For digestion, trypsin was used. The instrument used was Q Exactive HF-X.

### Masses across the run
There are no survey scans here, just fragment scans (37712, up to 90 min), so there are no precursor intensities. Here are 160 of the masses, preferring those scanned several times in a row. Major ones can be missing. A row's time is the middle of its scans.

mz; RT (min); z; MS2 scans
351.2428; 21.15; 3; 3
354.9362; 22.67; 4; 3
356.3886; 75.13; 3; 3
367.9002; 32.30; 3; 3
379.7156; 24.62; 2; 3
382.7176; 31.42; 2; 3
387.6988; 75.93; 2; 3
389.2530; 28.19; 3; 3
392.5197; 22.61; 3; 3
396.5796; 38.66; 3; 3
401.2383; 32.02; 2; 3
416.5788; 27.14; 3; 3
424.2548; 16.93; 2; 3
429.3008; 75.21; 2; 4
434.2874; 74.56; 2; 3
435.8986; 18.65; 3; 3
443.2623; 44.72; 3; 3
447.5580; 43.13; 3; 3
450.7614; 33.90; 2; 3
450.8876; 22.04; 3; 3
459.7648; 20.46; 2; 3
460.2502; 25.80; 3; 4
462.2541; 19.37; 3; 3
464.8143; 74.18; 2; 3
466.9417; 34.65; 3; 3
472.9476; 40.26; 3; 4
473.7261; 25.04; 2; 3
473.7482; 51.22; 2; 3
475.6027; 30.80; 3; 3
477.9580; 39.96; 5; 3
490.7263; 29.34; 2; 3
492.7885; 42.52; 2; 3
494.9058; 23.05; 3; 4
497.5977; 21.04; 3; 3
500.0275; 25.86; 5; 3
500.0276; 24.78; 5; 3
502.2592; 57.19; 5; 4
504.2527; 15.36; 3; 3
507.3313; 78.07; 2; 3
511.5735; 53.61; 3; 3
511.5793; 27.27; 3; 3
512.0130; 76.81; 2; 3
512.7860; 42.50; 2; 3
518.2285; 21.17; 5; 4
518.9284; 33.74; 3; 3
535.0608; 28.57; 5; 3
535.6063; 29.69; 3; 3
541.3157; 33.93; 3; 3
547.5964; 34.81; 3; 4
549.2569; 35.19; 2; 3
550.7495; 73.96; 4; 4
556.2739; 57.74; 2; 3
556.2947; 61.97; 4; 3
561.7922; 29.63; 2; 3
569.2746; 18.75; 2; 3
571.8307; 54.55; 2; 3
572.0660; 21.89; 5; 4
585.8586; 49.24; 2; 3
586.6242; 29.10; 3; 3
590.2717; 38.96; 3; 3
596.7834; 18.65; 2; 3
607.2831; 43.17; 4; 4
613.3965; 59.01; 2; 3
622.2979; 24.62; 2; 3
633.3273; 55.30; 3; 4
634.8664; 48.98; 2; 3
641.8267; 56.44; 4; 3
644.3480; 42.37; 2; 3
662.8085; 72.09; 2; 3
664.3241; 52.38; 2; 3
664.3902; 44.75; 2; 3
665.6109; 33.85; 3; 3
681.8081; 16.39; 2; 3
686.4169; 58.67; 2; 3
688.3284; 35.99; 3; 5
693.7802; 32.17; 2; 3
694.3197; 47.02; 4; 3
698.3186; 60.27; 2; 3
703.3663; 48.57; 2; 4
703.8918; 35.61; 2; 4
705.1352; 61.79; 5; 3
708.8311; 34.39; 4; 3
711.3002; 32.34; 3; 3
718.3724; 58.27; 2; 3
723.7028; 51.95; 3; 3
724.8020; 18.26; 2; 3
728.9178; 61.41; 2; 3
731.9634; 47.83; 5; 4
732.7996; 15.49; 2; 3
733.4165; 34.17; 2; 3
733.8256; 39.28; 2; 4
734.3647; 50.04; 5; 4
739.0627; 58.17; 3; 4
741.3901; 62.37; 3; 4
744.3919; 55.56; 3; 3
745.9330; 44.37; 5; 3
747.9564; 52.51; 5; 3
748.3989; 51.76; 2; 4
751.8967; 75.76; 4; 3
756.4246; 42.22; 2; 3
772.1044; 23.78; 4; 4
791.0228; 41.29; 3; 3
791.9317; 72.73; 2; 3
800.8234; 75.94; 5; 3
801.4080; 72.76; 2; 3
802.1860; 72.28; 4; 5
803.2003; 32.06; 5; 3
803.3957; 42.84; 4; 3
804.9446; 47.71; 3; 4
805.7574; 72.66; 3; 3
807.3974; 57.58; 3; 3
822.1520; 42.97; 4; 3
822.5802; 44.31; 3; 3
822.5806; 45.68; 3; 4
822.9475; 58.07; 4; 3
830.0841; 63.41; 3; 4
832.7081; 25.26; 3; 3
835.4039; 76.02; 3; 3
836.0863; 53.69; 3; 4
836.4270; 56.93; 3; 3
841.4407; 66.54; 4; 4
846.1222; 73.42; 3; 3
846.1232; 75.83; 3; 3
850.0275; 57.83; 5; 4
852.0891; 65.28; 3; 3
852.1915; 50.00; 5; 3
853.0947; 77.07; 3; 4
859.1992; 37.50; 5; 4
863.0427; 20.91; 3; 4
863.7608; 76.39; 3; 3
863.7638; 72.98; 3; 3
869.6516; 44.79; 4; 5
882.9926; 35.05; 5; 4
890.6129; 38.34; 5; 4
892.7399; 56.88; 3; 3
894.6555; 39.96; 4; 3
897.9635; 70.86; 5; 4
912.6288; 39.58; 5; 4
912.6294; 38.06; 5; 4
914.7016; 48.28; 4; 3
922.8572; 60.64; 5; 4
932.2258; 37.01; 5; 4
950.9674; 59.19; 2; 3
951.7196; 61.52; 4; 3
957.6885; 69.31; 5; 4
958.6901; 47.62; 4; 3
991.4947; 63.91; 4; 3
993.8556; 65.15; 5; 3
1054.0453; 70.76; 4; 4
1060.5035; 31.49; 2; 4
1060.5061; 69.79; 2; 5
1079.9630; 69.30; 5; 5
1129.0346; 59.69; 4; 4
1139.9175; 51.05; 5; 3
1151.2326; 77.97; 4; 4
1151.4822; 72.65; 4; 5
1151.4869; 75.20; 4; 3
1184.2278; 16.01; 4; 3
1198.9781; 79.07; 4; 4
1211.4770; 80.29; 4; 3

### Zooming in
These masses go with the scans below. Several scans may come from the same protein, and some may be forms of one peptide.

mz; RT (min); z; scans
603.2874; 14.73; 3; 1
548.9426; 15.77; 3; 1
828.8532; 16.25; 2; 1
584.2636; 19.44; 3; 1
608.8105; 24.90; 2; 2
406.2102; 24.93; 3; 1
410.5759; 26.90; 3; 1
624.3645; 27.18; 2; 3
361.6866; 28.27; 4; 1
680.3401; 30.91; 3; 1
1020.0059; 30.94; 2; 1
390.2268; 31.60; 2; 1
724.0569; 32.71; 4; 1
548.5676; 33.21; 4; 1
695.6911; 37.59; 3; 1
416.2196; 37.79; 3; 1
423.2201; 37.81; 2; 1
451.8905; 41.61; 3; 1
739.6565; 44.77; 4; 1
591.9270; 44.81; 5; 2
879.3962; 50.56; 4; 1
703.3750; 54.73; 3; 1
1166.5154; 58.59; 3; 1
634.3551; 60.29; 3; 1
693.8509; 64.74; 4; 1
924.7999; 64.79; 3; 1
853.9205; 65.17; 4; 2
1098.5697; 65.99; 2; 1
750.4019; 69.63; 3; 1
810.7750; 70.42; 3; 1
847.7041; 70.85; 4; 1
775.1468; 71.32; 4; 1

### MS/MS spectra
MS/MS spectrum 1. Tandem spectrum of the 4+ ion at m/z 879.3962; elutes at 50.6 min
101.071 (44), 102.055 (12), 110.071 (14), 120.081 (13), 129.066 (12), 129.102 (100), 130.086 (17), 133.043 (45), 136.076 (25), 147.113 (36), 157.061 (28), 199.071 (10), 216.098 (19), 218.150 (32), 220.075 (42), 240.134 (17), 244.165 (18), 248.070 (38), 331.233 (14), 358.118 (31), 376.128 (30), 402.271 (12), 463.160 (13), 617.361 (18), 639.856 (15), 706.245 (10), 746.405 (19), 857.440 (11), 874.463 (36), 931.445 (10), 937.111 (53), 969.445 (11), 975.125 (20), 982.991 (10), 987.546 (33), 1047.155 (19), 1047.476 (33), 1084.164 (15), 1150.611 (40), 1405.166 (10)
Candidates, best first:
1. C[Carbamidomethyl]SQSENPSEC[Carbamidomethyl]QDKGEEELEKYIQESQALAK (confidence 0.99)
What each peak is: 101.071 (immonium Q), 102.055 (immonium E), 129.102 (y1-H2O), 130.086 (y1-NH3), 133.043 (a1), 136.076 (immonium Y), 147.113 (y1), 216.098 (internal SQ), 218.150 (y2), 220.075 (a2), 248.070 (b2), 331.233 (y3), 358.118 (b3-H2O), 376.128 (b3), 402.271 (y4), 463.160 (b4), 617.361 (y6), 639.856 (y11^2), 706.245 (b6), 746.405 (y7), 857.440 (y8-NH3), 874.463 (y8), 937.111 (y24^3), 975.125 (y25^3), 982.991 (y17^2), 987.546 (y9), 1047.155 (y27^3), 1150.611 (y10), 1405.166 (y24^2)

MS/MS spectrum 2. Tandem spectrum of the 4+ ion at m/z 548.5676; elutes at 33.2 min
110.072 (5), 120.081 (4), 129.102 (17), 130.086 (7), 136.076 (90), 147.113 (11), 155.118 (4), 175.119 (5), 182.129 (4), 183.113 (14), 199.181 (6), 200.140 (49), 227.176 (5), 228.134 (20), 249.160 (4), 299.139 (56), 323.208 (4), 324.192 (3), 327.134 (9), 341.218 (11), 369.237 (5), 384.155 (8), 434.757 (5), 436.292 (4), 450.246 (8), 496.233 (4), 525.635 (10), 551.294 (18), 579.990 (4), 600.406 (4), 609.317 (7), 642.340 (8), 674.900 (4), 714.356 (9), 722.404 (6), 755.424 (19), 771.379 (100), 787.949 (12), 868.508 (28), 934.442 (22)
Candidates, best first:
1. QVLLYPEKEEPKHILNIK (confidence 0.90)
What each peak is: 110.072 (immonium H), 129.102 (y1-H2O), 130.086 (y1-NH3), 136.076 (immonium Y), 147.113 (y1), 200.140 (a2), 228.134 (b2), 323.208 (b3-H2O), 324.192 (b3-NH3), 341.218 (b3), 369.237 (y6^2), 436.292 (b4-H2O), 525.635 (y13^3), 579.990 (y14^3), 600.406 (y5), 674.900 (y11^2), 787.949 (y13^2)
Probable second peptide in the scan: YYGYTGAFR (2+), giving 175.119 (y1), 327.134 (b2), 384.155 (b3), 450.246 (y4), 551.294 (y5), 714.356 (y6), 771.379 (y7), 934.442 (y8)

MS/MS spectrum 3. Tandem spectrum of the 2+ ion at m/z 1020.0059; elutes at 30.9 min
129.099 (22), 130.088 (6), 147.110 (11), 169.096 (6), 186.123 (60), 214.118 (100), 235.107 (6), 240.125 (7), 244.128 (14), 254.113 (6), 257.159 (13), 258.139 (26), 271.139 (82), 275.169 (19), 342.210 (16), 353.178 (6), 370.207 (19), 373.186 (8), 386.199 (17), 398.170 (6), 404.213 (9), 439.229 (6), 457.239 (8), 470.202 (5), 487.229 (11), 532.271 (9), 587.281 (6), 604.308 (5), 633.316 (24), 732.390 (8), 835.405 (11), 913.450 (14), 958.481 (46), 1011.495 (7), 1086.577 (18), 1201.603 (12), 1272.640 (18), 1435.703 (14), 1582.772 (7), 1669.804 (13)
Candidates, best first:
1. NVGVSFYADKPEVTQEQK (confidence 0.99)
What each peak is: 130.088 (y1-NH3), 186.123 (a2), 214.118 (b2), 235.107 (internal SF), 244.128 (internal DK), 254.113 (b3-NH3), 257.159 (y2-H2O), 271.139 (b3), 275.169 (y2), 342.210 (a4), 353.178 (b4-NH3), 370.207 (b4), 386.199 (y3-H2O), 398.170 (internal SFY), 404.213 (y3), 439.229 (b5-H2O), 457.239 (b5), 532.271 (y4), 587.281 (b6-NH3), 604.308 (b6), 633.316 (y5), 732.390 (y6), 835.405 (y14^2), 913.450 (y16^2), 958.481 (y8), 1011.495 (prec-NH3^2), 1086.577 (y9), 1201.603 (y10), 1272.640 (y11), 1435.703 (y12), 1582.772 (y13), 1669.804 (y14)

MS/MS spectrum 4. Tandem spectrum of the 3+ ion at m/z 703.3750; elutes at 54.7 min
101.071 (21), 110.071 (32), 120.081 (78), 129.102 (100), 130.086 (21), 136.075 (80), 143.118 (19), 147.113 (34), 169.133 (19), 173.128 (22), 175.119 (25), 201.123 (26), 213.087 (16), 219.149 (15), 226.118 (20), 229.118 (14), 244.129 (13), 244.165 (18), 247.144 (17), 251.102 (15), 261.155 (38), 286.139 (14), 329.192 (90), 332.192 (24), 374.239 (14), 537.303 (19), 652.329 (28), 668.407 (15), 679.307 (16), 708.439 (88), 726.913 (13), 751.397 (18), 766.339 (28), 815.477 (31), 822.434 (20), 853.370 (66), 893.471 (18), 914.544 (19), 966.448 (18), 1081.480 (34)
Candidates, best first:
1. LNKNVVFVIDISSSMEGQK (confidence 0.99)
What each peak is: 101.071 (immonium Q), 120.081 (immonium F), 129.102 (y1-H2O), 130.086 (y1-NH3), 147.113 (y1), 332.192 (y3), 668.407 (b6), 679.307 (y6), 766.339 (y7), 815.477 (b7), 853.370 (y8), 914.544 (b8), 966.448 (y9), 1081.480 (y10)

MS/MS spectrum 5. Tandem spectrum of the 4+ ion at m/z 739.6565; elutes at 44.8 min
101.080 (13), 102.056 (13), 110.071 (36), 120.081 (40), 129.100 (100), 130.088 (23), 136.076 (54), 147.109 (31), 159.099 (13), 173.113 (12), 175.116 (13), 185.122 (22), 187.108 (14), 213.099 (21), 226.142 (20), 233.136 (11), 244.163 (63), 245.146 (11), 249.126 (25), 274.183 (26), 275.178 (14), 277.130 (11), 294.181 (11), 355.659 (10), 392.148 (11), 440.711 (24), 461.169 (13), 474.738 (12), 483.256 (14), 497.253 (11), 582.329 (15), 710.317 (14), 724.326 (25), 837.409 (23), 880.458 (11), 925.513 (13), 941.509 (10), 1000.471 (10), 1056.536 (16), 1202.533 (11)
Candidates, best first:
1. KGEEEHLGILGPQLHANVGDKVNIIFK (confidence 0.60)
What each peak is: 102.056 (immonium E), 110.071 (immonium H), 120.081 (immonium F), 130.088 (y1-NH3), 294.181 (y2), 355.659 (b6^2), 440.711 (b8^2), 497.253 (b9^2), 925.513 (y17^2)

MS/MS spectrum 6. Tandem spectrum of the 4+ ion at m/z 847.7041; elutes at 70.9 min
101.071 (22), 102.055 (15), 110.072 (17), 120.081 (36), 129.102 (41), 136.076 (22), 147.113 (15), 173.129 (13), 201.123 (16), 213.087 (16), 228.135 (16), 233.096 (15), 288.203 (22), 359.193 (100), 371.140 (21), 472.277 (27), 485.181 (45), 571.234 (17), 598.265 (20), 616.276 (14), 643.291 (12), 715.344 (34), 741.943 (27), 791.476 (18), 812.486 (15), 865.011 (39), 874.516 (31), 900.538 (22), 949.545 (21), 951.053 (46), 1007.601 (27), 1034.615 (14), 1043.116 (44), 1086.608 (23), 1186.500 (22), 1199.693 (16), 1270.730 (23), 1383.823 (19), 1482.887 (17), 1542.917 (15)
Candidates, best first:
1. EMQGGLVGSDETVALTAFVVIALHHGLAVLPDK (confidence 0.99)
What each peak is: 101.071 (immonium Q), 102.055 (a1), 110.072 (immonium H), 120.081 (immonium F), 129.102 (y1-H2O), 147.113 (y1), 173.129 (internal TV-CO), 201.123 (internal TV), 213.087 (internal PD), 228.135 (internal GGL), 233.096 (a2), 359.193 (y3), 371.140 (b3-H2O), 472.277 (y4), 485.181 (b5-H2O), 598.265 (b6-H2O), 616.276 (b6), 715.344 (b7), 741.943 (y14^2), 791.476 (y15^2), 812.486 (y8), 865.011 (y16^2), 900.538 (y17^2), 949.545 (y9), 951.053 (y18^2), 1007.601 (y19^2), 1034.615 (y20-NH3^2), 1043.116 (y20^2), 1086.608 (y10), 1186.500 (b12-H2O), 1199.693 (y11), 1270.730 (y12), 1383.823 (y13), 1482.887 (y14)

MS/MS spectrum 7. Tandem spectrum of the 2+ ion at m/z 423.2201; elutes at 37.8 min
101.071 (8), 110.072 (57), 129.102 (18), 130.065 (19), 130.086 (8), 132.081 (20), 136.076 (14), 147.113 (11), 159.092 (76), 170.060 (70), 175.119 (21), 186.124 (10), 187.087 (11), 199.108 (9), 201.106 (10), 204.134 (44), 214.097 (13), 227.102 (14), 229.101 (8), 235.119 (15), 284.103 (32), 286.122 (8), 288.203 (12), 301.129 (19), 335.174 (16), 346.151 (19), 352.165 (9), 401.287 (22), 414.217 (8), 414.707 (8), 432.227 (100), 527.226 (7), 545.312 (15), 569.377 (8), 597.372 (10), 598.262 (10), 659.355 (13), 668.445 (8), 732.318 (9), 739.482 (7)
Candidates, best first:
1. WNIPMGK (confidence 0.99)
What each peak is: 129.102 (y1-H2O), 130.086 (y1-NH3), 147.113 (y1), 159.092 (immonium W), 186.124 (y2-H2O), 201.106 (internal PM-CO), 204.134 (y2), 229.101 (internal PM), 284.103 (b2-NH3), 286.122 (internal PMG), 301.129 (b2), 335.174 (y3), 414.217 (b3), 414.707 (prec-NH3^2), 432.227 (y4), 545.312 (y5), 659.355 (y6)

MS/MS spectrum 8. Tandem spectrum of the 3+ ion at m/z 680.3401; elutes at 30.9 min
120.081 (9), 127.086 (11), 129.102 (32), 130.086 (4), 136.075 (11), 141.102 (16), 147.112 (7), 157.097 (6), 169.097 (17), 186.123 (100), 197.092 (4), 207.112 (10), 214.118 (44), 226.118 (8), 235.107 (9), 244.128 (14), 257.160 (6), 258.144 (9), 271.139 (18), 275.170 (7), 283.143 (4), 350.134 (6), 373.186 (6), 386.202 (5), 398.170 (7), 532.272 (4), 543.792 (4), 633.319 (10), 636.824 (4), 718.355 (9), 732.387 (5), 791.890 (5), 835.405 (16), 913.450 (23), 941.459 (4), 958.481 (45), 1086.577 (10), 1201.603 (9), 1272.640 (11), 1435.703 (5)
The same neutral mass as scan 3, at another charge and at about the same time. Recurring here: that scan's y6, y8, y9, y10, y11, y12, y14^2 and y16^2.
Candidates, best first:
1. NVGVSFYADKPEVTQEQK (confidence 0.99)
What each peak is: 120.081 (immonium F), 129.102 (y1-H2O), 130.086 (y1-NH3), 136.075 (immonium Y), 147.112 (y1), 157.097 (internal VG), 186.123 (a2), 197.092 (b2-NH3), 207.112 (internal SF-CO), 214.118 (b2), 235.107 (internal SF), 244.128 (internal DK), 257.160 (y2-H2O), 258.144 (y2-NH3), 271.139 (b3), 275.170 (y2), 350.134 (internal YAD), 386.202 (y3-H2O), 398.170 (internal SFY), 532.272 (y4), 543.792 (y9^2), 633.319 (y5), 636.824 (y11^2), 718.355 (y12^2), 732.387 (y6), 791.890 (y13^2), 835.405 (y14^2), 913.450 (y16^2), 941.459 (y8-NH3), 958.481 (y8), 1086.577 (y9), 1201.603 (y10), 1272.640 (y11), 1435.703 (y12)

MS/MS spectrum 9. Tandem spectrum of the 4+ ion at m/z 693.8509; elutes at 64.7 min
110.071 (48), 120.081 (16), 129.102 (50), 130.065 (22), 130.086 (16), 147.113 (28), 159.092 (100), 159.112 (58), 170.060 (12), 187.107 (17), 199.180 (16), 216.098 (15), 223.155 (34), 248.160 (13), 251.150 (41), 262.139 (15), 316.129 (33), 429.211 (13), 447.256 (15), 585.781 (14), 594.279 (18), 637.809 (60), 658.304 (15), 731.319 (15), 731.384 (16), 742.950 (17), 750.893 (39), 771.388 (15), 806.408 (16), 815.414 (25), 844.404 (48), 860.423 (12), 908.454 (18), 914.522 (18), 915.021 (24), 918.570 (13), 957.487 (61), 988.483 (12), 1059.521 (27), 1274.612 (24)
Candidates, best first:
1. SVDGKEDLIWELLSQAQEHFGKDK (confidence 0.99)
What each peak is: 110.071 (immonium H), 120.081 (immonium F), 129.102 (y1-H2O), 130.086 (y1-NH3), 147.113 (y1), 159.092 (immonium W), 159.112 (a2), 187.107 (b2), 216.098 (internal SQ), 262.139 (y2), 316.129 (internal WE), 429.211 (internal IWE), 447.256 (y4), 585.781 (y10-NH3^2), 637.809 (y11^2), 731.319 (b7), 731.384 (y6), 750.893 (y13^2), 806.408 (y14-H2O^2), 815.414 (y14^2), 844.404 (b8), 860.423 (y7), 908.454 (y15^2), 957.487 (b9), 988.483 (y8), 1059.521 (y9), 1274.612 (y11)

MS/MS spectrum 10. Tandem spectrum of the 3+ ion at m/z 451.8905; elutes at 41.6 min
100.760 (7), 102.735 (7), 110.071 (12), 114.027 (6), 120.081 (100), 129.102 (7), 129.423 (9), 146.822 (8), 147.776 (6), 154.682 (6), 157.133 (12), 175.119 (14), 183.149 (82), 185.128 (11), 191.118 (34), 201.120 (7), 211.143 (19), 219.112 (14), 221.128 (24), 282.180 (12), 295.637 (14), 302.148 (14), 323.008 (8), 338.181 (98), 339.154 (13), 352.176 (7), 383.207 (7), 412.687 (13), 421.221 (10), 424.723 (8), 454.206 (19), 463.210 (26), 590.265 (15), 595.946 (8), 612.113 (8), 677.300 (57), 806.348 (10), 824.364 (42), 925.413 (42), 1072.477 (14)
Candidates, best first:
1. PLAFTFSHDYR (confidence 0.99)
What each peak is: 110.071 (immonium H), 120.081 (immonium F), 157.133 (internal LA-CO), 175.119 (y1), 183.149 (a2), 185.128 (internal LA), 191.118 (internal AF-CO), 211.143 (b2), 219.112 (internal AF), 282.180 (b3), 295.637 (y4^2), 338.181 (y2), 339.154 (y5^2), 412.687 (y6^2), 454.206 (y7-H2O^2), 463.210 (y7^2), 590.265 (y4), 677.300 (y5), 806.348 (y6-H2O), 824.364 (y6), 925.413 (y7), 1072.477 (y8)

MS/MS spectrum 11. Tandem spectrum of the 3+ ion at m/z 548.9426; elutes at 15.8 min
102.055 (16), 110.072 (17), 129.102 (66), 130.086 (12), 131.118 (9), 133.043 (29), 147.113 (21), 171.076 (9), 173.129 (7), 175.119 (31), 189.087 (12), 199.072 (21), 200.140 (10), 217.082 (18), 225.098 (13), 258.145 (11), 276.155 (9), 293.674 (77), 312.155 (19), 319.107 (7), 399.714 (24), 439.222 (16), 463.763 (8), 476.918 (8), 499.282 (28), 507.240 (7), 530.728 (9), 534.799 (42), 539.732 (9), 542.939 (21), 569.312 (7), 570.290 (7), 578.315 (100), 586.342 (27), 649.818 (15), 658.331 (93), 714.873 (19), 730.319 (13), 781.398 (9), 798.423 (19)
Candidates, best first:
1. ESLC[Carbamidomethyl]SAAKPDAPSRR (confidence 0.99)
What each peak is: 102.055 (a1), 133.043 (immonium C(cam)), 175.119 (y1), 189.087 (a2), 199.072 (b2-H2O), 200.140 (internal AK), 217.082 (b2), 293.674 (y5^2), 312.155 (b3-H2O), 319.107 (internal C[Carbamidomethyl]SA), 399.714 (y7^2), 439.222 (y12^3), 463.763 (y8^2), 476.918 (y13^3), 499.282 (y9^2), 534.799 (y10^2), 542.939 (prec-H2O^3), 569.312 (y5-NH3), 578.315 (y11^2), 586.342 (y5), 649.818 (y12-NH3^2), 658.331 (y12^2), 714.873 (y13^2), 781.398 (y7-NH3), 798.423 (y7)

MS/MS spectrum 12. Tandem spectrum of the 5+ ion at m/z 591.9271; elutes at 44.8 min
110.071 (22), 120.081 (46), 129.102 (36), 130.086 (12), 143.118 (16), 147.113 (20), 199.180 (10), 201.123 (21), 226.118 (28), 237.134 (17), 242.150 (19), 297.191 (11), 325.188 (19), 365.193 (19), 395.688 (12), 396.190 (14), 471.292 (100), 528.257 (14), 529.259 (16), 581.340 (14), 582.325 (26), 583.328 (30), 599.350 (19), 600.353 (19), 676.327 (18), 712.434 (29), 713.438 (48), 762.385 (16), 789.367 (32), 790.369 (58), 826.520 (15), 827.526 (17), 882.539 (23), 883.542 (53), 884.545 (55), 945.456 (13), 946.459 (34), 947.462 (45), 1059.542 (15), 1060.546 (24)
Candidates, best first:
1. KGEEEHLGILGPQLHANVGDKVNIIFK (confidence 0.60)
What each peak is: 110.071 (immonium H), 120.081 (immonium F), 129.102 (y1-H2O), 130.086 (y1-NH3), 147.113 (y1)
Probable second peptide in the scan: VHQYFNVGLIQPGAVK (3+), giving 237.134 (b2), 365.193 (b3), 471.292 (y5), 528.257 (b4), 599.350 (y6), 712.434 (y7), 789.367 (b6), 882.539 (y9), 945.456 (b8)

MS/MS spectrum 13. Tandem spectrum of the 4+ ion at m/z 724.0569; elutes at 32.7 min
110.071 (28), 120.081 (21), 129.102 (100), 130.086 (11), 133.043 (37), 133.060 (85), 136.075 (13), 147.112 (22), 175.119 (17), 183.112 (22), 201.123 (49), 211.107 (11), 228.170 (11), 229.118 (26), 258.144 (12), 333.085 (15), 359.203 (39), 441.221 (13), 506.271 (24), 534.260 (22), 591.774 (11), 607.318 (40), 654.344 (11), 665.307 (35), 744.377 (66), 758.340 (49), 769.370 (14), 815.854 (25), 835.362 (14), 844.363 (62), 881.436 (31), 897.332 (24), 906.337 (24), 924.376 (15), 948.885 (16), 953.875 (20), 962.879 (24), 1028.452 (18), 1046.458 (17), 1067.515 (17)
Candidates, best first:
1. EVVKSEDGSDC[Carbamidomethyl]GDADFDWHHTFPSR (confidence 0.99)
What each peak is: 110.071 (immonium H), 120.081 (immonium F), 133.043 (immonium C(cam)), 175.119 (y1), 201.123 (a2), 211.107 (b2-H2O), 228.170 (internal VK), 229.118 (b2), 333.085 (internal DC[Carbamidomethyl]G), 359.203 (y3), 441.221 (y7^2), 506.271 (y4), 534.260 (y8^2), 591.774 (y9^2), 607.318 (y5), 654.344 (b6-H2O), 665.307 (y10^2), 744.377 (y6), 758.340 (y12^2), 769.370 (b7-H2O), 815.854 (y13^2), 835.362 (y14-H2O^2), 844.363 (y14^2), 881.436 (y7), 924.376 (y15^2), 1028.452 (b10-H2O), 1046.458 (b10), 1067.515 (y8)

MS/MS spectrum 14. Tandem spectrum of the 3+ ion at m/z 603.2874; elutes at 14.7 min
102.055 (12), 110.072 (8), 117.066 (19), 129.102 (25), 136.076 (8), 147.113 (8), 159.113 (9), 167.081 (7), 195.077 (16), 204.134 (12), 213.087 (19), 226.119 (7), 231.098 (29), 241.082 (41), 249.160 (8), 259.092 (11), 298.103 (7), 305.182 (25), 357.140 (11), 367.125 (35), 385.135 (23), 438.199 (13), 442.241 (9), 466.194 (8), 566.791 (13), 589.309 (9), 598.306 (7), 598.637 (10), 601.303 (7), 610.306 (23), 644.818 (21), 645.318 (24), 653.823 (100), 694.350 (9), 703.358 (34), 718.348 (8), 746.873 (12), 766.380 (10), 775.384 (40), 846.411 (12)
Candidates, best first:
1. EEGSVSSGTKQEFHTGK (confidence 0.99)
What each peak is: 102.055 (a1), 110.072 (immonium H), 129.102 (y1-H2O), 147.113 (y1), 204.134 (y2), 231.098 (a2), 241.082 (b2-H2O), 259.092 (b2), 298.103 (b3-H2O), 305.182 (y3), 385.135 (b4-H2O), 442.241 (y4), 566.791 (y10^2), 589.309 (y5), 601.303 (y11-H2O^2), 610.306 (y11^2), 644.818 (y12-H2O^2), 645.318 (y12-H2O^2 M+1), 653.823 (y12^2), 694.350 (y13-H2O^2), 703.358 (y13^2), 718.348 (y6), 746.873 (y14^2), 766.380 (y15-H2O^2), 775.384 (y15^2), 846.411 (y7)

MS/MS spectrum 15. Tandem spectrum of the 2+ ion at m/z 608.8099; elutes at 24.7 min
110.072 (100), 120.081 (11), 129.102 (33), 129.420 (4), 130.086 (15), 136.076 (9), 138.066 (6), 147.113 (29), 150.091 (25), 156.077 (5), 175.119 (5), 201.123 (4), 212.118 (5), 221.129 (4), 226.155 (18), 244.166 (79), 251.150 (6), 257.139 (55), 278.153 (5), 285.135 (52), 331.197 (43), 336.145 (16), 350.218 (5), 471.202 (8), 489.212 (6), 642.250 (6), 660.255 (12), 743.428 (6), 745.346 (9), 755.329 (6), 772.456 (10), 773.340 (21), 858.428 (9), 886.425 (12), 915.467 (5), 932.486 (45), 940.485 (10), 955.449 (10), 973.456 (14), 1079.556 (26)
Candidates, best first:
1. HFC[Carbamidomethyl]GGTLISPK (confidence 0.99)
What each peak is: 110.072 (immonium H), 120.081 (immonium F), 129.102 (y1-H2O), 130.086 (y1-NH3), 147.113 (y1), 201.123 (internal IS), 226.155 (y2-H2O), 244.166 (y2), 257.139 (a2), 285.135 (b2), 331.197 (y3), 642.250 (b6-H2O), 660.255 (b6), 745.346 (a7), 755.329 (b7-H2O), 772.456 (y8), 773.340 (b7), 858.428 (a8), 886.425 (b8), 915.467 (y9-NH3), 932.486 (y9), 955.449 (b9-H2O), 973.456 (b9), 1079.556 (y10)

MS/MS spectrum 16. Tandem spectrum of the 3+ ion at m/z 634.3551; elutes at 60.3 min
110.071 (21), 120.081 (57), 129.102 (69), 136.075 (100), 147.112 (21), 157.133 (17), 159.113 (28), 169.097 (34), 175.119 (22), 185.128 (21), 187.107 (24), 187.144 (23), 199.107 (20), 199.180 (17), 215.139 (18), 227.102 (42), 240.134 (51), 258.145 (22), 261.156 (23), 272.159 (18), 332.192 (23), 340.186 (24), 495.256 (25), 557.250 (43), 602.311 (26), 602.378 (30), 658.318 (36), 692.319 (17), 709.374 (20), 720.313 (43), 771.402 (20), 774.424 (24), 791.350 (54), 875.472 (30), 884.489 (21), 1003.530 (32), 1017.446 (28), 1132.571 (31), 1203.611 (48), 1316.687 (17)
Candidates, best first:
1. VSALLTLAEQTGDWKLR (confidence 0.99)
What each peak is: 159.113 (a2), 169.097 (b2-H2O), 175.119 (y1), 187.107 (b2), 240.134 (b3-H2O), 258.145 (b3), 272.159 (internal SAL), 602.311 (y10^2), 602.378 (y4), 709.374 (y12^2), 774.424 (y6), 875.472 (y7), 1003.530 (y8), 1132.571 (y9), 1203.611 (y10), 1316.687 (y11)

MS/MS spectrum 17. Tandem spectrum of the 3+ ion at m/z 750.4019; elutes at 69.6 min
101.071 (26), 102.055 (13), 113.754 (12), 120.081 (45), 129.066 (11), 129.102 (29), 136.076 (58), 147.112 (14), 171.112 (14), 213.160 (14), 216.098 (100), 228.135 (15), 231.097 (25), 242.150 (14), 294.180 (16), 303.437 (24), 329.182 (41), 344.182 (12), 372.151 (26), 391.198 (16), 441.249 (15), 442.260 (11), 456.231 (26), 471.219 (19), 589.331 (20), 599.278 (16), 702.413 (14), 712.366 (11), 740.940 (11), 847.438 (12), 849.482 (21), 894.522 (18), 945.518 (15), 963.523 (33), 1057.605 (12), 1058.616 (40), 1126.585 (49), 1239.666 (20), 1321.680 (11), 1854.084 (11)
Candidates, best first:
1. NEQVQIQAVLYNFLQQSVK (confidence 0.99)
What each peak is: 101.071 (immonium Q), 102.055 (immonium E), 120.081 (immonium F), 129.102 (y1-H2O), 136.076 (immonium Y), 147.112 (y1), 171.112 (internal AV), 213.160 (internal VL), 216.098 (a2), 228.135 (internal QV), 242.150 (internal QI), 372.151 (b3), 391.198 (internal LYN), 471.219 (b4), 589.331 (y5), 599.278 (b5), 702.413 (y6), 712.366 (b6), 849.482 (y7), 945.518 (y8-H2O), 963.523 (y8), 1126.585 (y9), 1239.666 (y10)

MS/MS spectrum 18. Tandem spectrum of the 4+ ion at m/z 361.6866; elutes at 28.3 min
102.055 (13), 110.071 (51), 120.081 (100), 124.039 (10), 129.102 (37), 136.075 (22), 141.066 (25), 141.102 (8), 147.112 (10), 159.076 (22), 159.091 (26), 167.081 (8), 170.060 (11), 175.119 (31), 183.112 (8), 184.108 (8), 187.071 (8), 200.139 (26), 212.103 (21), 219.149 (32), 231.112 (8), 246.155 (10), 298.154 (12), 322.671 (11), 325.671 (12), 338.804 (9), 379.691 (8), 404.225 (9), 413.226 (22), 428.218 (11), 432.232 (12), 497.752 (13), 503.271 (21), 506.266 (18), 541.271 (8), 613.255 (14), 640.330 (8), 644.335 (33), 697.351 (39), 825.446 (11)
Candidates, best first:
1. GEFVWKGHAWAR (confidence 0.99)
What each peak is: 102.055 (immonium E), 110.071 (immonium H), 120.081 (immonium F), 159.076 (a2), 159.091 (immonium W), 175.119 (y1), 187.071 (b2), 246.155 (y2), 413.226 (y7^2), 432.232 (y3), 497.752 (b9-H2O^2), 503.271 (y4), 506.266 (y8^2), 640.330 (y5), 697.351 (y6), 825.446 (y7)

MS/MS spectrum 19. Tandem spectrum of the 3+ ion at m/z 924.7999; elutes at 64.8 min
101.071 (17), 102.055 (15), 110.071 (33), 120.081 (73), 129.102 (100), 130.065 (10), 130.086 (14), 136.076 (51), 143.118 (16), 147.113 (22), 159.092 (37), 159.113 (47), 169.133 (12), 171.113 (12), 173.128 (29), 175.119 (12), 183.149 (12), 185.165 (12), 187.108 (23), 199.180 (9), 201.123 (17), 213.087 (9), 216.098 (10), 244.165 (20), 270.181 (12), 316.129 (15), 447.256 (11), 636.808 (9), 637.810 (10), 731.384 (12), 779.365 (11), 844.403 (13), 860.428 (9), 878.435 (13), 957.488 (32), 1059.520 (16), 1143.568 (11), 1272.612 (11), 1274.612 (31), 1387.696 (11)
Same neutral mass as scan 9, in a different charge state and at about the same time. The peaks in common include scan 9's b9, y1, y4, y6, y7, y9, y11 and y11^2.
Candidates, best first:
1. SVDGKEDLIWELLSQAQEHFGKDK (confidence 0.99)
What each peak is: 101.071 (immonium Q), 102.055 (immonium E), 110.071 (immonium H), 120.081 (immonium F), 129.102 (y1-H2O), 130.086 (y1-NH3), 147.113 (y1), 159.092 (immonium W), 159.113 (a2), 173.128 (internal LS-CO), 187.108 (b2), 201.123 (internal LS), 216.098 (internal SQ), 316.129 (internal WE), 447.256 (y4), 636.808 (b11^2), 637.810 (y11^2), 731.384 (y6), 844.403 (b8), 860.428 (y7), 957.488 (b9), 1059.520 (y9), 1143.568 (b10), 1272.612 (b11), 1274.612 (y11), 1387.696 (y12)

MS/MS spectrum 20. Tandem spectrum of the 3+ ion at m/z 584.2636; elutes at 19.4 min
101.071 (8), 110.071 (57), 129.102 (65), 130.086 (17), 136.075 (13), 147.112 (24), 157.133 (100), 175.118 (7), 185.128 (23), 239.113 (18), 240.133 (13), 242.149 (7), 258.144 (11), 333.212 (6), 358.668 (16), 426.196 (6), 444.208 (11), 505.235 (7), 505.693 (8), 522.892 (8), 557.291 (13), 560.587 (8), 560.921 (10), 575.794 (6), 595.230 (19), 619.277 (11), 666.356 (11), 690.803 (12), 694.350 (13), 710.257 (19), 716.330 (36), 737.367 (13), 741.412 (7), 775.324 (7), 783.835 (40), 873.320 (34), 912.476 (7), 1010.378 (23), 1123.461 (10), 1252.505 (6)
Candidates, best first:
1. ALGEKELHYDC[Carbamidomethyl]C[Carbamidomethyl]QK (confidence 0.90)
What each peak is: 101.071 (immonium Q), 110.071 (immonium H), 129.102 (y1-H2O), 130.086 (y1-NH3), 136.075 (immonium Y), 147.112 (y1), 157.133 (a2), 185.128 (b2), 242.149 (b3), 258.144 (y2-NH3), 444.208 (internal GEKE), 505.693 (y7^2), 522.892 (y12^3), 560.587 (y13^3), 560.921 (y13^3 M+1), 595.230 (y4), 690.803 (y10^2), 710.257 (y5), 741.412 (b7), 775.324 (y12-NH3^2), 783.835 (y12^2), 873.320 (y6), 1010.378 (y7), 1123.461 (y8), 1252.505 (y9)

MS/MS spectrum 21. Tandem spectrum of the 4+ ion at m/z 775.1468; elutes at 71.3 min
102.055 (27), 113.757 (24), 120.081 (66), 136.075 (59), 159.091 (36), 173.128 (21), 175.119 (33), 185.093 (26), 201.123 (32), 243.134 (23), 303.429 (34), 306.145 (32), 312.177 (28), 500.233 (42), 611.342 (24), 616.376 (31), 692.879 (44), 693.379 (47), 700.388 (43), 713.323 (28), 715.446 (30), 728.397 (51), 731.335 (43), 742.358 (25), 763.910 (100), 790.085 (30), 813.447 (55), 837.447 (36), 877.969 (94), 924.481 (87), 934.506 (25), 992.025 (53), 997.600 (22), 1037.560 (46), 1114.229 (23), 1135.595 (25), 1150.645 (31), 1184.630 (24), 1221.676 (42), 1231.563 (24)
Candidates, best first:
1. LSESWQPSSLDIEVAAYALLSHFLQHR (confidence 0.99)
What each peak is: 102.055 (immonium E), 120.081 (immonium F), 136.075 (immonium Y), 159.091 (immonium W), 173.128 (a2), 175.119 (y1), 185.093 (internal PS), 201.123 (b2), 243.134 (internal IE), 306.145 (internal AAY), 312.177 (y2), 500.233 (internal PSSLD), 611.342 (y10^2), 692.879 (y11^2), 693.379 (y11^2 M+1), 700.388 (y5), 713.323 (b6-H2O), 728.397 (y12^2), 731.335 (b6), 763.910 (y13^2), 813.447 (y14^2), 837.447 (y6), 877.969 (y15^2), 924.481 (y7), 934.506 (y16^2), 992.025 (y17^2), 1037.560 (y8), 1135.595 (y20^2), 1150.645 (y9), 1221.676 (y10)

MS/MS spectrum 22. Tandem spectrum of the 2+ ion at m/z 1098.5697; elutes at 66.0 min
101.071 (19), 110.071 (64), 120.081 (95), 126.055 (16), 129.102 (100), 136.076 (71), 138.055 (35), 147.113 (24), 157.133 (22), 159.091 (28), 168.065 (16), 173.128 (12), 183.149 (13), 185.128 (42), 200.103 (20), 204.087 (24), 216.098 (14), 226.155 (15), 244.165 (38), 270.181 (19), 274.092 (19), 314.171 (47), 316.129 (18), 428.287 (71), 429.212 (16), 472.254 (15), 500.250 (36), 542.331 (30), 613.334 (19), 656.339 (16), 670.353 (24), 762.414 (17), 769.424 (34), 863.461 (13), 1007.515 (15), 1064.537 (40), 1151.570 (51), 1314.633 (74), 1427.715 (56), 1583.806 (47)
Candidates, best first:
1. ALEWLGVIYSGGSTGYNPALK (confidence 0.99)
What each peak is: 129.102 (y1-H2O), 136.076 (immonium Y), 147.113 (y1), 157.133 (a2), 159.091 (immonium W), 185.128 (b2), 270.181 (internal LGV), 314.171 (b3), 316.129 (internal EW), 428.287 (y4), 429.212 (internal LEW), 472.254 (a4), 500.250 (b4), 542.331 (y5), 613.334 (b5), 670.353 (b6), 762.414 (y7), 769.424 (b7), 863.461 (y8), 1007.515 (y10), 1064.537 (y11), 1151.570 (y12), 1314.633 (y13), 1427.715 (y14), 1583.806 (y16)

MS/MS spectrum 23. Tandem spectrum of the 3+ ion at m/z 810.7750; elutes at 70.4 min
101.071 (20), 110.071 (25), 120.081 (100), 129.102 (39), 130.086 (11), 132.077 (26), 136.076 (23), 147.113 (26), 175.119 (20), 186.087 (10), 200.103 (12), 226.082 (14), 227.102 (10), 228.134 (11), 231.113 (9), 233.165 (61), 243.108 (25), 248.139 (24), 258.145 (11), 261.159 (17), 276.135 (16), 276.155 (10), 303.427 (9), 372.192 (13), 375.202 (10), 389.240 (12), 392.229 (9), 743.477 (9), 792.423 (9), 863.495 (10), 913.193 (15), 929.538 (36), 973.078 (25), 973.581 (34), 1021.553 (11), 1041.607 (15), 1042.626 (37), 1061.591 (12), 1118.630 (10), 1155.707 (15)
Candidates, best first:
1. QFLGQMSQLNQLLGEVKDLLR (confidence 0.90)
What each peak is: 101.071 (a1), 120.081 (immonium F), 175.119 (y1), 248.139 (a2), 276.135 (b2), 372.192 (b3-NH3), 743.477 (y6), 863.495 (y15^2), 929.538 (y8), 1021.553 (y18^2), 1042.626 (y9), 1155.707 (y10)

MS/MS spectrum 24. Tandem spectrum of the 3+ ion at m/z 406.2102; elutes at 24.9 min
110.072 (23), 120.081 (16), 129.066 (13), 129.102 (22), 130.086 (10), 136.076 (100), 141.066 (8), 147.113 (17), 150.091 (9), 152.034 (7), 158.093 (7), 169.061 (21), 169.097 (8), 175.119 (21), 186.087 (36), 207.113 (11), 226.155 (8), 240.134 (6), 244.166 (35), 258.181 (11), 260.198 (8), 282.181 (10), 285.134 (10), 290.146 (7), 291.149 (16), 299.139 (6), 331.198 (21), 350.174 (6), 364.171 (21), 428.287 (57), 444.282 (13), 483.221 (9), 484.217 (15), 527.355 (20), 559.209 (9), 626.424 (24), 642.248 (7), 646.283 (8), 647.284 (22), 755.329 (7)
Same neutral mass as scan 15, at another charge and at about the same time. Recurring here: that scan's b2, y1, y2 and y3.
Candidates, best first:
1. HFC[Carbamidomethyl]GGTLISPK (confidence 0.99)
What each peak is: 110.072 (immonium H), 120.081 (immonium F), 129.102 (y1-H2O), 130.086 (y1-NH3), 147.113 (y1), 226.155 (y2-H2O), 244.166 (y2), 285.134 (b2), 331.198 (y3), 444.282 (y4), 559.209 (b5), 642.248 (b6-H2O), 755.329 (b7-H2O)

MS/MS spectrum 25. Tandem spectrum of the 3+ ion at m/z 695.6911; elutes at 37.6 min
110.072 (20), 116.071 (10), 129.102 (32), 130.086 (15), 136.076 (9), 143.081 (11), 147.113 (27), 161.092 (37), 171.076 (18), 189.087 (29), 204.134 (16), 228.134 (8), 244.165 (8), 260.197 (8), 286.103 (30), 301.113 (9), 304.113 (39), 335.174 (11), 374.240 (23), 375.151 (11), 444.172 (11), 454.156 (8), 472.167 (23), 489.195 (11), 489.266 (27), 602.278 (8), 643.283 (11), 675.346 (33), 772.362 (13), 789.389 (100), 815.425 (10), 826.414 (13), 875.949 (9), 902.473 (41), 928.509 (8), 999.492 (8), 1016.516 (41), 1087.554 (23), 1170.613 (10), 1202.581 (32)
Candidates, best first:
1. ELRESSLLNQHIC[Carbamidomethyl]AVMGK (confidence 0.90)
What each peak is: 110.072 (immonium H), 129.102 (y1-H2O), 130.086 (y1-NH3), 147.113 (y1), 204.134 (y2), 335.174 (y3), 815.425 (b7), 826.414 (b14^2), 875.949 (b15^2), 928.509 (b8), 1170.613 (b10)

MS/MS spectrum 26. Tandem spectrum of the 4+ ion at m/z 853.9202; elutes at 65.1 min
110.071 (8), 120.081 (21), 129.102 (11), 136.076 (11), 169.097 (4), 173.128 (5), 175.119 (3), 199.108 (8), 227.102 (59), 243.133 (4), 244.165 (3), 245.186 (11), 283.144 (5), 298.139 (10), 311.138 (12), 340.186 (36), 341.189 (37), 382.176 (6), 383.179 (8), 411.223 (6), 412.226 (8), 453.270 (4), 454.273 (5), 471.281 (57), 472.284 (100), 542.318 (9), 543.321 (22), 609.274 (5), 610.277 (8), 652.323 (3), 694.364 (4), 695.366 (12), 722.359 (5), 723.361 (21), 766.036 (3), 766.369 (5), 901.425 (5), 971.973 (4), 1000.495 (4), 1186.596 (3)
Candidates, best first:
1. [Gln->pyro-Glu]-QTVEAMKTILDDLRTEDHFSVVDFNHNVR (confidence 0.60)
What each peak is: 110.071 (immonium H), 120.081 (immonium F), 175.119 (y1), 901.425 (y7), 971.973 (b17^2), 1000.495 (y8), 1186.596 (y10)

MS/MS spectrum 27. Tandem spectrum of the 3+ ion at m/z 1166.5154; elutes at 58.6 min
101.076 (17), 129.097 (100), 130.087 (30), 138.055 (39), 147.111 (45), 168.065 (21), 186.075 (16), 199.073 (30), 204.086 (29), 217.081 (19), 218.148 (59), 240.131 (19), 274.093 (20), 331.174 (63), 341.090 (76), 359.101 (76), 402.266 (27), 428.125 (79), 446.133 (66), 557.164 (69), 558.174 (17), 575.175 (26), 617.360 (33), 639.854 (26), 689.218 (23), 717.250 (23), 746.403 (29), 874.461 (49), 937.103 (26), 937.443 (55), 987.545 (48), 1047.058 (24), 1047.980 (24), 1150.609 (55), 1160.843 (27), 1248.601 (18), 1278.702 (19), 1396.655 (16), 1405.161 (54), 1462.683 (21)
Relative to scan 1, this peptide measures about 17.03 Da lighter. Shared peaks include that scan's y4, y6, y7, y8, y9, y10, y11^2 and y24^2. Shifted by that mass: that scan's b3 to 359.101, b4 to 446.133, b6 to 689.218.
Candidates, best first:
1. C[Pyro-carbamidomethyl]SQSENPSEC[Carbamidomethyl]QDKGEEELEKYIQESQALAK (confidence 0.70)
What each peak is: 130.087 (y1-NH3), 147.111 (y1), 199.073 (internal SE-H2O), 217.081 (internal SE), 218.148 (y2), 341.090 (b3-H2O), 359.101 (b3), 402.266 (y4), 428.125 (b4-H2O), 446.133 (b4), 557.164 (b5-H2O), 575.175 (b5), 617.360 (y6), 639.854 (y11^2), 689.218 (b6), 717.250 (internal PSEC[Carbamidomethyl]QD), 746.403 (y7), 874.461 (y8), 987.545 (y9), 1150.609 (y10), 1160.843 (prec-NH3^3), 1248.601 (y21^2), 1278.702 (y11), 1396.655 (y24-NH3^2), 1405.161 (y24^2)

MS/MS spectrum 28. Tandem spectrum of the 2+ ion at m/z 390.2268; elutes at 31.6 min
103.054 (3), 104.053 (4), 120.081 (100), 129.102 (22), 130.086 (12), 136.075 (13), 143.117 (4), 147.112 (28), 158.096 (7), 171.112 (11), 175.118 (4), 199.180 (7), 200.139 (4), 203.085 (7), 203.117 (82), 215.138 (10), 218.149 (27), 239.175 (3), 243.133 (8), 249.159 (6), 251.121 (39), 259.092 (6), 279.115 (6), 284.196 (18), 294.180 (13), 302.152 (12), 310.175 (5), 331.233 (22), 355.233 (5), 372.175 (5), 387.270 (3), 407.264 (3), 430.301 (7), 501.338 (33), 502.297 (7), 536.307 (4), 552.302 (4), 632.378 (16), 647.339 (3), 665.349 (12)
Candidates, best first:
1. FMAVLAK (confidence 0.99)
What each peak is: 104.053 (immonium M), 120.081 (immonium F), 129.102 (y1-H2O), 130.086 (y1-NH3), 143.117 (internal AV-CO), 147.112 (y1), 171.112 (internal AV), 200.139 (y2-H2O), 203.085 (internal MA), 218.149 (y2), 251.121 (a2), 279.115 (b2), 284.196 (internal AVL), 302.152 (internal MAV), 331.233 (y3), 355.233 (internal AVLA), 430.301 (y4), 501.338 (y5), 632.378 (y6)

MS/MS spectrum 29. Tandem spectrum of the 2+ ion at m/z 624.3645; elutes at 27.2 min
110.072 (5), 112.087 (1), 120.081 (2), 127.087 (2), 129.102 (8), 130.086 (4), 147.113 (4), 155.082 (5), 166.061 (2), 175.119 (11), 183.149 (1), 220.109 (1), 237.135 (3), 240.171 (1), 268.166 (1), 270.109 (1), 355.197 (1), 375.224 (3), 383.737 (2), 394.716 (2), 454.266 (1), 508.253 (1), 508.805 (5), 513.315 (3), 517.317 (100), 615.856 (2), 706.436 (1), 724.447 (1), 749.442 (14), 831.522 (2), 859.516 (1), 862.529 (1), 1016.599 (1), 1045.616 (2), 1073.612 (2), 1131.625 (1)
Candidates, best first:
1. VDGPLPRPQLR (confidence 0.90)
What each peak is: 112.087 (immonium R-NH3), 127.087 (internal GP-CO), 155.082 (internal GP), 175.119 (y1), 268.166 (internal GPL), 270.109 (internal DGP), 375.224 (y6-NH3^2), 383.737 (y6^2), 508.805 (y9-NH3^2), 513.315 (y4), 517.317 (y9^2), 615.856 (prec-NH3^2), 749.442 (y6-NH3), 862.529 (y7-NH3), 1016.599 (y9-NH3), 1045.616 (a10), 1073.612 (b10), 1131.625 (y10-NH3)

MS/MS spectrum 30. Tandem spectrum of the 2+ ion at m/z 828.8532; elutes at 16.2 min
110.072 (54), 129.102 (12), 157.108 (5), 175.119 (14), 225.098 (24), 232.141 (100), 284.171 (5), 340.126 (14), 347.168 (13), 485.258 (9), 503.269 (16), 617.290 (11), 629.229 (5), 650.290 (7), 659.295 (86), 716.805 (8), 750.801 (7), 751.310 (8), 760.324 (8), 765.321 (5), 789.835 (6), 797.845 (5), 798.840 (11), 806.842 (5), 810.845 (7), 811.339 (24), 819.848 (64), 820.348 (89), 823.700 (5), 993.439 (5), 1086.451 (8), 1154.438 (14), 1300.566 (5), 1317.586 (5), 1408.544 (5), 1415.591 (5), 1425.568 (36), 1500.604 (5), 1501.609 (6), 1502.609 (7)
Candidates, best first:
1. HSDGSYSTFGDRDGR (confidence 0.99)
What each peak is: 110.072 (immonium H), 157.108 (y1-H2O), 175.119 (y1), 225.098 (b2), 232.141 (y2), 340.126 (b3), 347.168 (y3), 485.258 (y4-H2O), 503.269 (y4), 629.229 (b6-H2O), 650.290 (y12-H2O^2), 659.295 (y12^2), 716.805 (y13^2), 760.324 (y14^2), 819.848 (prec-H2O^2), 820.348 (prec-NH3^2), 993.439 (y9-NH3), 1154.438 (b11), 1300.566 (y12-NH3), 1317.586 (y12), 1408.544 (b13-NH3), 1415.591 (y13-NH3), 1425.568 (b13), 1502.609 (y14-NH3)

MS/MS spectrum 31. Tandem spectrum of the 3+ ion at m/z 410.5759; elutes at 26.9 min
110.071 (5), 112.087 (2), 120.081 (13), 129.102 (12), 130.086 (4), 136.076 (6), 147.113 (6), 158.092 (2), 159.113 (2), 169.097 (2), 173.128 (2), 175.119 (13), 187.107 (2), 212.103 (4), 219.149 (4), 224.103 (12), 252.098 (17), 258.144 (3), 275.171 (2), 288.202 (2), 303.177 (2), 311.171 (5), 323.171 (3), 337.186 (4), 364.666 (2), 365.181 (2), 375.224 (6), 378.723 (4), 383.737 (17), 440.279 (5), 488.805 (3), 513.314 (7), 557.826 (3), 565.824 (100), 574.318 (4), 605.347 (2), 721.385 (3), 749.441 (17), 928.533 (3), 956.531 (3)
Compared with scan 29, the neutral mass is about 18.01 Da lighter. The peaks in common include scan 29's y1, y4 and y6^2.
Candidates, best first:
1. VD[Dehydrated]GPLPRPQLR (confidence 0.90)
What each peak is: 112.087 (immonium R-NH3), 158.092 (y1-NH3), 169.097 (a2), 175.119 (y1), 252.098 (internal D[Dehydrated]GP), 288.202 (y2), 365.181 (internal D[Dehydrated]GPL), 375.224 (y6-NH3^2), 383.737 (y6^2), 440.279 (y7^2), 488.805 (y8^2), 513.314 (y4), 565.824 (y10^2), 749.441 (y6-NH3)

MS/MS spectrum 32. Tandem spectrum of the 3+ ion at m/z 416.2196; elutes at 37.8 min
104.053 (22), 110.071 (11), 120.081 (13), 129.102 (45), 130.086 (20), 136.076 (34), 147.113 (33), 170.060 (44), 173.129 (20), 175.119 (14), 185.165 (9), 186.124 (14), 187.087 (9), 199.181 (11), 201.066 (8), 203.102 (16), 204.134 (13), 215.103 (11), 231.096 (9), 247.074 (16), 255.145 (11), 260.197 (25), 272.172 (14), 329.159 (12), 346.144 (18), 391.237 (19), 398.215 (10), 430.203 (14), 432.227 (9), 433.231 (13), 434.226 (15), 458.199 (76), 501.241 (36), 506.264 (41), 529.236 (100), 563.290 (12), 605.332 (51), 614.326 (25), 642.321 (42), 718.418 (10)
Candidates, best first:
1. RDGEALVDMLK (confidence 0.99)
What each peak is: 104.053 (immonium M), 129.102 (y1-H2O), 130.086 (y1-NH3), 147.113 (y1), 215.103 (internal VD), 247.074 (internal DM), 260.197 (y2), 329.159 (b3), 346.144 (internal VDM), 391.237 (y3), 430.203 (a4), 458.199 (b4), 501.241 (a5), 506.264 (y4), 529.236 (b5), 605.332 (y5), 614.326 (a6), 642.321 (b6), 718.418 (y6)

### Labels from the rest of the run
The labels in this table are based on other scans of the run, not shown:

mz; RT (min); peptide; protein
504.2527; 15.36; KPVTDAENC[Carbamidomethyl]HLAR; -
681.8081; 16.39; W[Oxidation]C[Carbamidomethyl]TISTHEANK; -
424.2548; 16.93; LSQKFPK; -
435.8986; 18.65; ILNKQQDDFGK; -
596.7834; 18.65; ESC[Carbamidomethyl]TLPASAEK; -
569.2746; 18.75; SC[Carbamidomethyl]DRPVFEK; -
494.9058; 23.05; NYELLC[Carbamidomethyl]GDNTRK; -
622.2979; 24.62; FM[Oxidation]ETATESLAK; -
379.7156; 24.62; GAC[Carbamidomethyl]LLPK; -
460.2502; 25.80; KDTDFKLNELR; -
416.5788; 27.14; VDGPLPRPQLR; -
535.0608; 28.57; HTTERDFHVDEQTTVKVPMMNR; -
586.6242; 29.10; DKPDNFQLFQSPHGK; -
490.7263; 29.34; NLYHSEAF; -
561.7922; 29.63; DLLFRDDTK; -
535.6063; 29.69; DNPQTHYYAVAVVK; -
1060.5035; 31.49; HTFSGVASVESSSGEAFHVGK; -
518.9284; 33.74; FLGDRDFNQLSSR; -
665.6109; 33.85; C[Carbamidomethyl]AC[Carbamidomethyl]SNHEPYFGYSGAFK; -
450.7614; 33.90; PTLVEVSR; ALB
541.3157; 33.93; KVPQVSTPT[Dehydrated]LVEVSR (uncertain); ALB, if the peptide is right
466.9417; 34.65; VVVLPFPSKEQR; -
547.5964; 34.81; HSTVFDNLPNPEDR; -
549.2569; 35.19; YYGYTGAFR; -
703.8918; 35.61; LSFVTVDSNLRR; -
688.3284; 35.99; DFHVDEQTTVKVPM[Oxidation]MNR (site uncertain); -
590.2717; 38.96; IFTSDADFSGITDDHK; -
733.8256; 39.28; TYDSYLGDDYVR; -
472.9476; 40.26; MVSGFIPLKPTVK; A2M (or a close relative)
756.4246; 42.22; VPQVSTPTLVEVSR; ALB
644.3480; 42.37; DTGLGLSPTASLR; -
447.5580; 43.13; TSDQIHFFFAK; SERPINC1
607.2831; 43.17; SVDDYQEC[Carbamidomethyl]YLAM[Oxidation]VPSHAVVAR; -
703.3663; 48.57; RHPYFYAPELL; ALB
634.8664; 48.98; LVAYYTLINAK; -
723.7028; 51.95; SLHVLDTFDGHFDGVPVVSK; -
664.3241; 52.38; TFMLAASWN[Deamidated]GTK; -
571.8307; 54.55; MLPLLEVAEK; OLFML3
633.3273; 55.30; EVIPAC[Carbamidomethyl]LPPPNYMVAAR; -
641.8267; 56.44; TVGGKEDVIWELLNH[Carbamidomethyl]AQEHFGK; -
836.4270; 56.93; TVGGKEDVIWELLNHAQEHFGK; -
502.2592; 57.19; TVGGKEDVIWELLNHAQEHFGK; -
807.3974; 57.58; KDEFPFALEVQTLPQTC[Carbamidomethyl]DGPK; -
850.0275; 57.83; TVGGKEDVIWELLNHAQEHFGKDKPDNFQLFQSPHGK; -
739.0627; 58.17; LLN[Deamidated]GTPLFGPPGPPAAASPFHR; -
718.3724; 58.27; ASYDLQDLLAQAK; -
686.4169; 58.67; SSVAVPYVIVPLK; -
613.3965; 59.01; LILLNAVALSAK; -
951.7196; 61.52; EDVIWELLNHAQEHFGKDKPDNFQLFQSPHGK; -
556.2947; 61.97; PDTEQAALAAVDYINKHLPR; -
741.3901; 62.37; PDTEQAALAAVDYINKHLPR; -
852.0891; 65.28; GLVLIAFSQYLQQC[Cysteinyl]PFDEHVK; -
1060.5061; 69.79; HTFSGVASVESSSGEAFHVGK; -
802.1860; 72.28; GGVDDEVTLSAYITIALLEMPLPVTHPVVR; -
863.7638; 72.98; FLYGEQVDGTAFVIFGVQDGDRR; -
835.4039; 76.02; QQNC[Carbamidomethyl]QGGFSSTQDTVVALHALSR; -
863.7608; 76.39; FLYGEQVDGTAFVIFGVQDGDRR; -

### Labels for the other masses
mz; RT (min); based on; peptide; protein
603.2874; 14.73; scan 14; EEGSVSSGTKQEFHTGK; -
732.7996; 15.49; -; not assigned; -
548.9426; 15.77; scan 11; ESLC[Carbamidomethyl]SAAKPDAPSRR; -
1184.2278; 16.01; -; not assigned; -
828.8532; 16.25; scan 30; HSDGSYSTFGDRDGR; -
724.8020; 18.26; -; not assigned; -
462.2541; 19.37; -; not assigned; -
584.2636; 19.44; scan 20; ALGEKELHYDC[Carbamidomethyl]C[Carbamidomethyl]QK; -
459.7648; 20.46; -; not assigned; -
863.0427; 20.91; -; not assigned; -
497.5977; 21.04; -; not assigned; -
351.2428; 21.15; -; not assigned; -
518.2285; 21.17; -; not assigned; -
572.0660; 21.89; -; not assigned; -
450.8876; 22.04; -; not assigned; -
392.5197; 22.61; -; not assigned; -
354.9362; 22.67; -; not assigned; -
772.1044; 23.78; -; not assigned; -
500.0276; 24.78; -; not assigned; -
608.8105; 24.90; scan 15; HFC[Carbamidomethyl]GGTLISPK; -
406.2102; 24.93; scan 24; HFC[Carbamidomethyl]GGTLISPK; -
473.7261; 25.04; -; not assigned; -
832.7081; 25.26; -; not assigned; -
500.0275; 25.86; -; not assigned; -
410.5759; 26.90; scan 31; VD[Dehydrated]GPLPRPQLR; -
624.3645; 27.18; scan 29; VDGPLPRPQLR; -
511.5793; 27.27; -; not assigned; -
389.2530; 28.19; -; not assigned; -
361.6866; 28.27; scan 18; GEFVWKGHAWAR; -
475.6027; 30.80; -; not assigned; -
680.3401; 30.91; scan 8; NVGVSFYADKPEVTQEQK; -
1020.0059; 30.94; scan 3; NVGVSFYADKPEVTQEQK; -
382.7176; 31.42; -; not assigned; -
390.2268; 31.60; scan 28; FMAVLAK; -
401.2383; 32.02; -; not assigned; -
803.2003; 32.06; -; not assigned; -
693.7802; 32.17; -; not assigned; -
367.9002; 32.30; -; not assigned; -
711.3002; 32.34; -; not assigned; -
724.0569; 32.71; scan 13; EVVKSEDGSDC[Carbamidomethyl]GDADFDWHHTFPSR; -
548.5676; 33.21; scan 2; QVLLYPEKEEPKHILNIK; -
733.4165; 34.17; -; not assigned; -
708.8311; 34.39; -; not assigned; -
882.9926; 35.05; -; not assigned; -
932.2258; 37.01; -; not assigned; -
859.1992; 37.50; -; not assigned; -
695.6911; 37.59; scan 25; ELRESSLLNQHIC[Carbamidomethyl]AVMGK; -
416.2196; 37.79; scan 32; RDGEALVDMLK; -
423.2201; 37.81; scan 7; WNIPMGK; -
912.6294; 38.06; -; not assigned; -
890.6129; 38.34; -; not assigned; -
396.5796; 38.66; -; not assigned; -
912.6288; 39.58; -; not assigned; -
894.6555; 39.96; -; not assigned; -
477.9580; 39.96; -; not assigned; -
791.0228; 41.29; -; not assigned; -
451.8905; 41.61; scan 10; PLAFTFSHDYR; -
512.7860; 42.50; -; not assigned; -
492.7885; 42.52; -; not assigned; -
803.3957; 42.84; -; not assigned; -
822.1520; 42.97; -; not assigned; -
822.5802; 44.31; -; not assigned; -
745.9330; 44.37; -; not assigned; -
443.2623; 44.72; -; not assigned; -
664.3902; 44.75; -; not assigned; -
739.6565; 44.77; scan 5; KGEEEHLGILGPQLHANVGDKVNIIFK (uncertain); -
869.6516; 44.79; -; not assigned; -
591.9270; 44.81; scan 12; KGEEEHLGILGPQLHANVGDKVNIIFK (uncertain); -
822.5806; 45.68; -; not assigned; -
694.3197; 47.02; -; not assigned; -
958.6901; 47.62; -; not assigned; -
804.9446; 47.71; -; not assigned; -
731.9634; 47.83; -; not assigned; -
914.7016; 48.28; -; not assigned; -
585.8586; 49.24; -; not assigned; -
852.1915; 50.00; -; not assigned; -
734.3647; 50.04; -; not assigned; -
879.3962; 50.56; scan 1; C[Carbamidomethyl]SQSENPSEC[Carbamidomethyl]QDKGEEELEKYIQESQALAK; -
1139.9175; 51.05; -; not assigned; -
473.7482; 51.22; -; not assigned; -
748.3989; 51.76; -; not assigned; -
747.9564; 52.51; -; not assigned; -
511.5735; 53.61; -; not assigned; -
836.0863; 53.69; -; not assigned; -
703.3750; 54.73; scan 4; LNKNVVFVIDISSSMEGQK; -
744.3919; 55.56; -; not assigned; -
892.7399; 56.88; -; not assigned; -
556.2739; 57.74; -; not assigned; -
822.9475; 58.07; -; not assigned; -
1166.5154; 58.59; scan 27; C[Pyro-carbamidomethyl]SQSENPSEC[Carbamidomethyl]QDKGEEELEKYIQESQALAK (uncertain); -
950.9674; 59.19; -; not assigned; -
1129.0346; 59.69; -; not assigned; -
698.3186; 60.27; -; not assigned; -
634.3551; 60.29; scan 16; VSALLTLAEQTGDWKLR; -
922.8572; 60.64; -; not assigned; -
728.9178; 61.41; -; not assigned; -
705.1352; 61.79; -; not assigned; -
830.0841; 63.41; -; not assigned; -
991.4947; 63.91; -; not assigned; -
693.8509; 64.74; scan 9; SVDGKEDLIWELLSQAQEHFGKDK; -
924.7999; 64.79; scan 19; SVDGKEDLIWELLSQAQEHFGKDK; -
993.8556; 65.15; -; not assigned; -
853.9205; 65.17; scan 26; [Gln->pyro-Glu]-QTVEAMKTILDDLRTEDHFSVVDFNHNVR (uncertain); -
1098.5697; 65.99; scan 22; ALEWLGVIYSGGSTGYNPALK; -
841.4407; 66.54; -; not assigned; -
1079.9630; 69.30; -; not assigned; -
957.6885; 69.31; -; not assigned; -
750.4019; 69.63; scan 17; NEQVQIQAVLYNFLQQSVK; -
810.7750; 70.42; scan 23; QFLGQMSQLNQLLGEVKDLLR; -
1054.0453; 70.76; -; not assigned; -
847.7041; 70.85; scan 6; EMQGGLVGSDETVALTAFVVIALHHGLAVLPDK; -
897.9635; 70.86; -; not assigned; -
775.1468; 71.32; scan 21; LSESWQPSSLDIEVAAYALLSHFLQHR; -
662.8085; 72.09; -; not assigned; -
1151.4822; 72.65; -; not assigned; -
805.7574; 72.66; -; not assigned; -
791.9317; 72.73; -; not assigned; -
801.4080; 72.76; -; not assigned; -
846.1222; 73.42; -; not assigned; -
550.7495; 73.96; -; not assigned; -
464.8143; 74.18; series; likely an ethoxylated polymer, one of a series with steps of C2H4O; -
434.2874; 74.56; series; likely an ethoxylated polymer, one of a series with steps of C2H4O; -
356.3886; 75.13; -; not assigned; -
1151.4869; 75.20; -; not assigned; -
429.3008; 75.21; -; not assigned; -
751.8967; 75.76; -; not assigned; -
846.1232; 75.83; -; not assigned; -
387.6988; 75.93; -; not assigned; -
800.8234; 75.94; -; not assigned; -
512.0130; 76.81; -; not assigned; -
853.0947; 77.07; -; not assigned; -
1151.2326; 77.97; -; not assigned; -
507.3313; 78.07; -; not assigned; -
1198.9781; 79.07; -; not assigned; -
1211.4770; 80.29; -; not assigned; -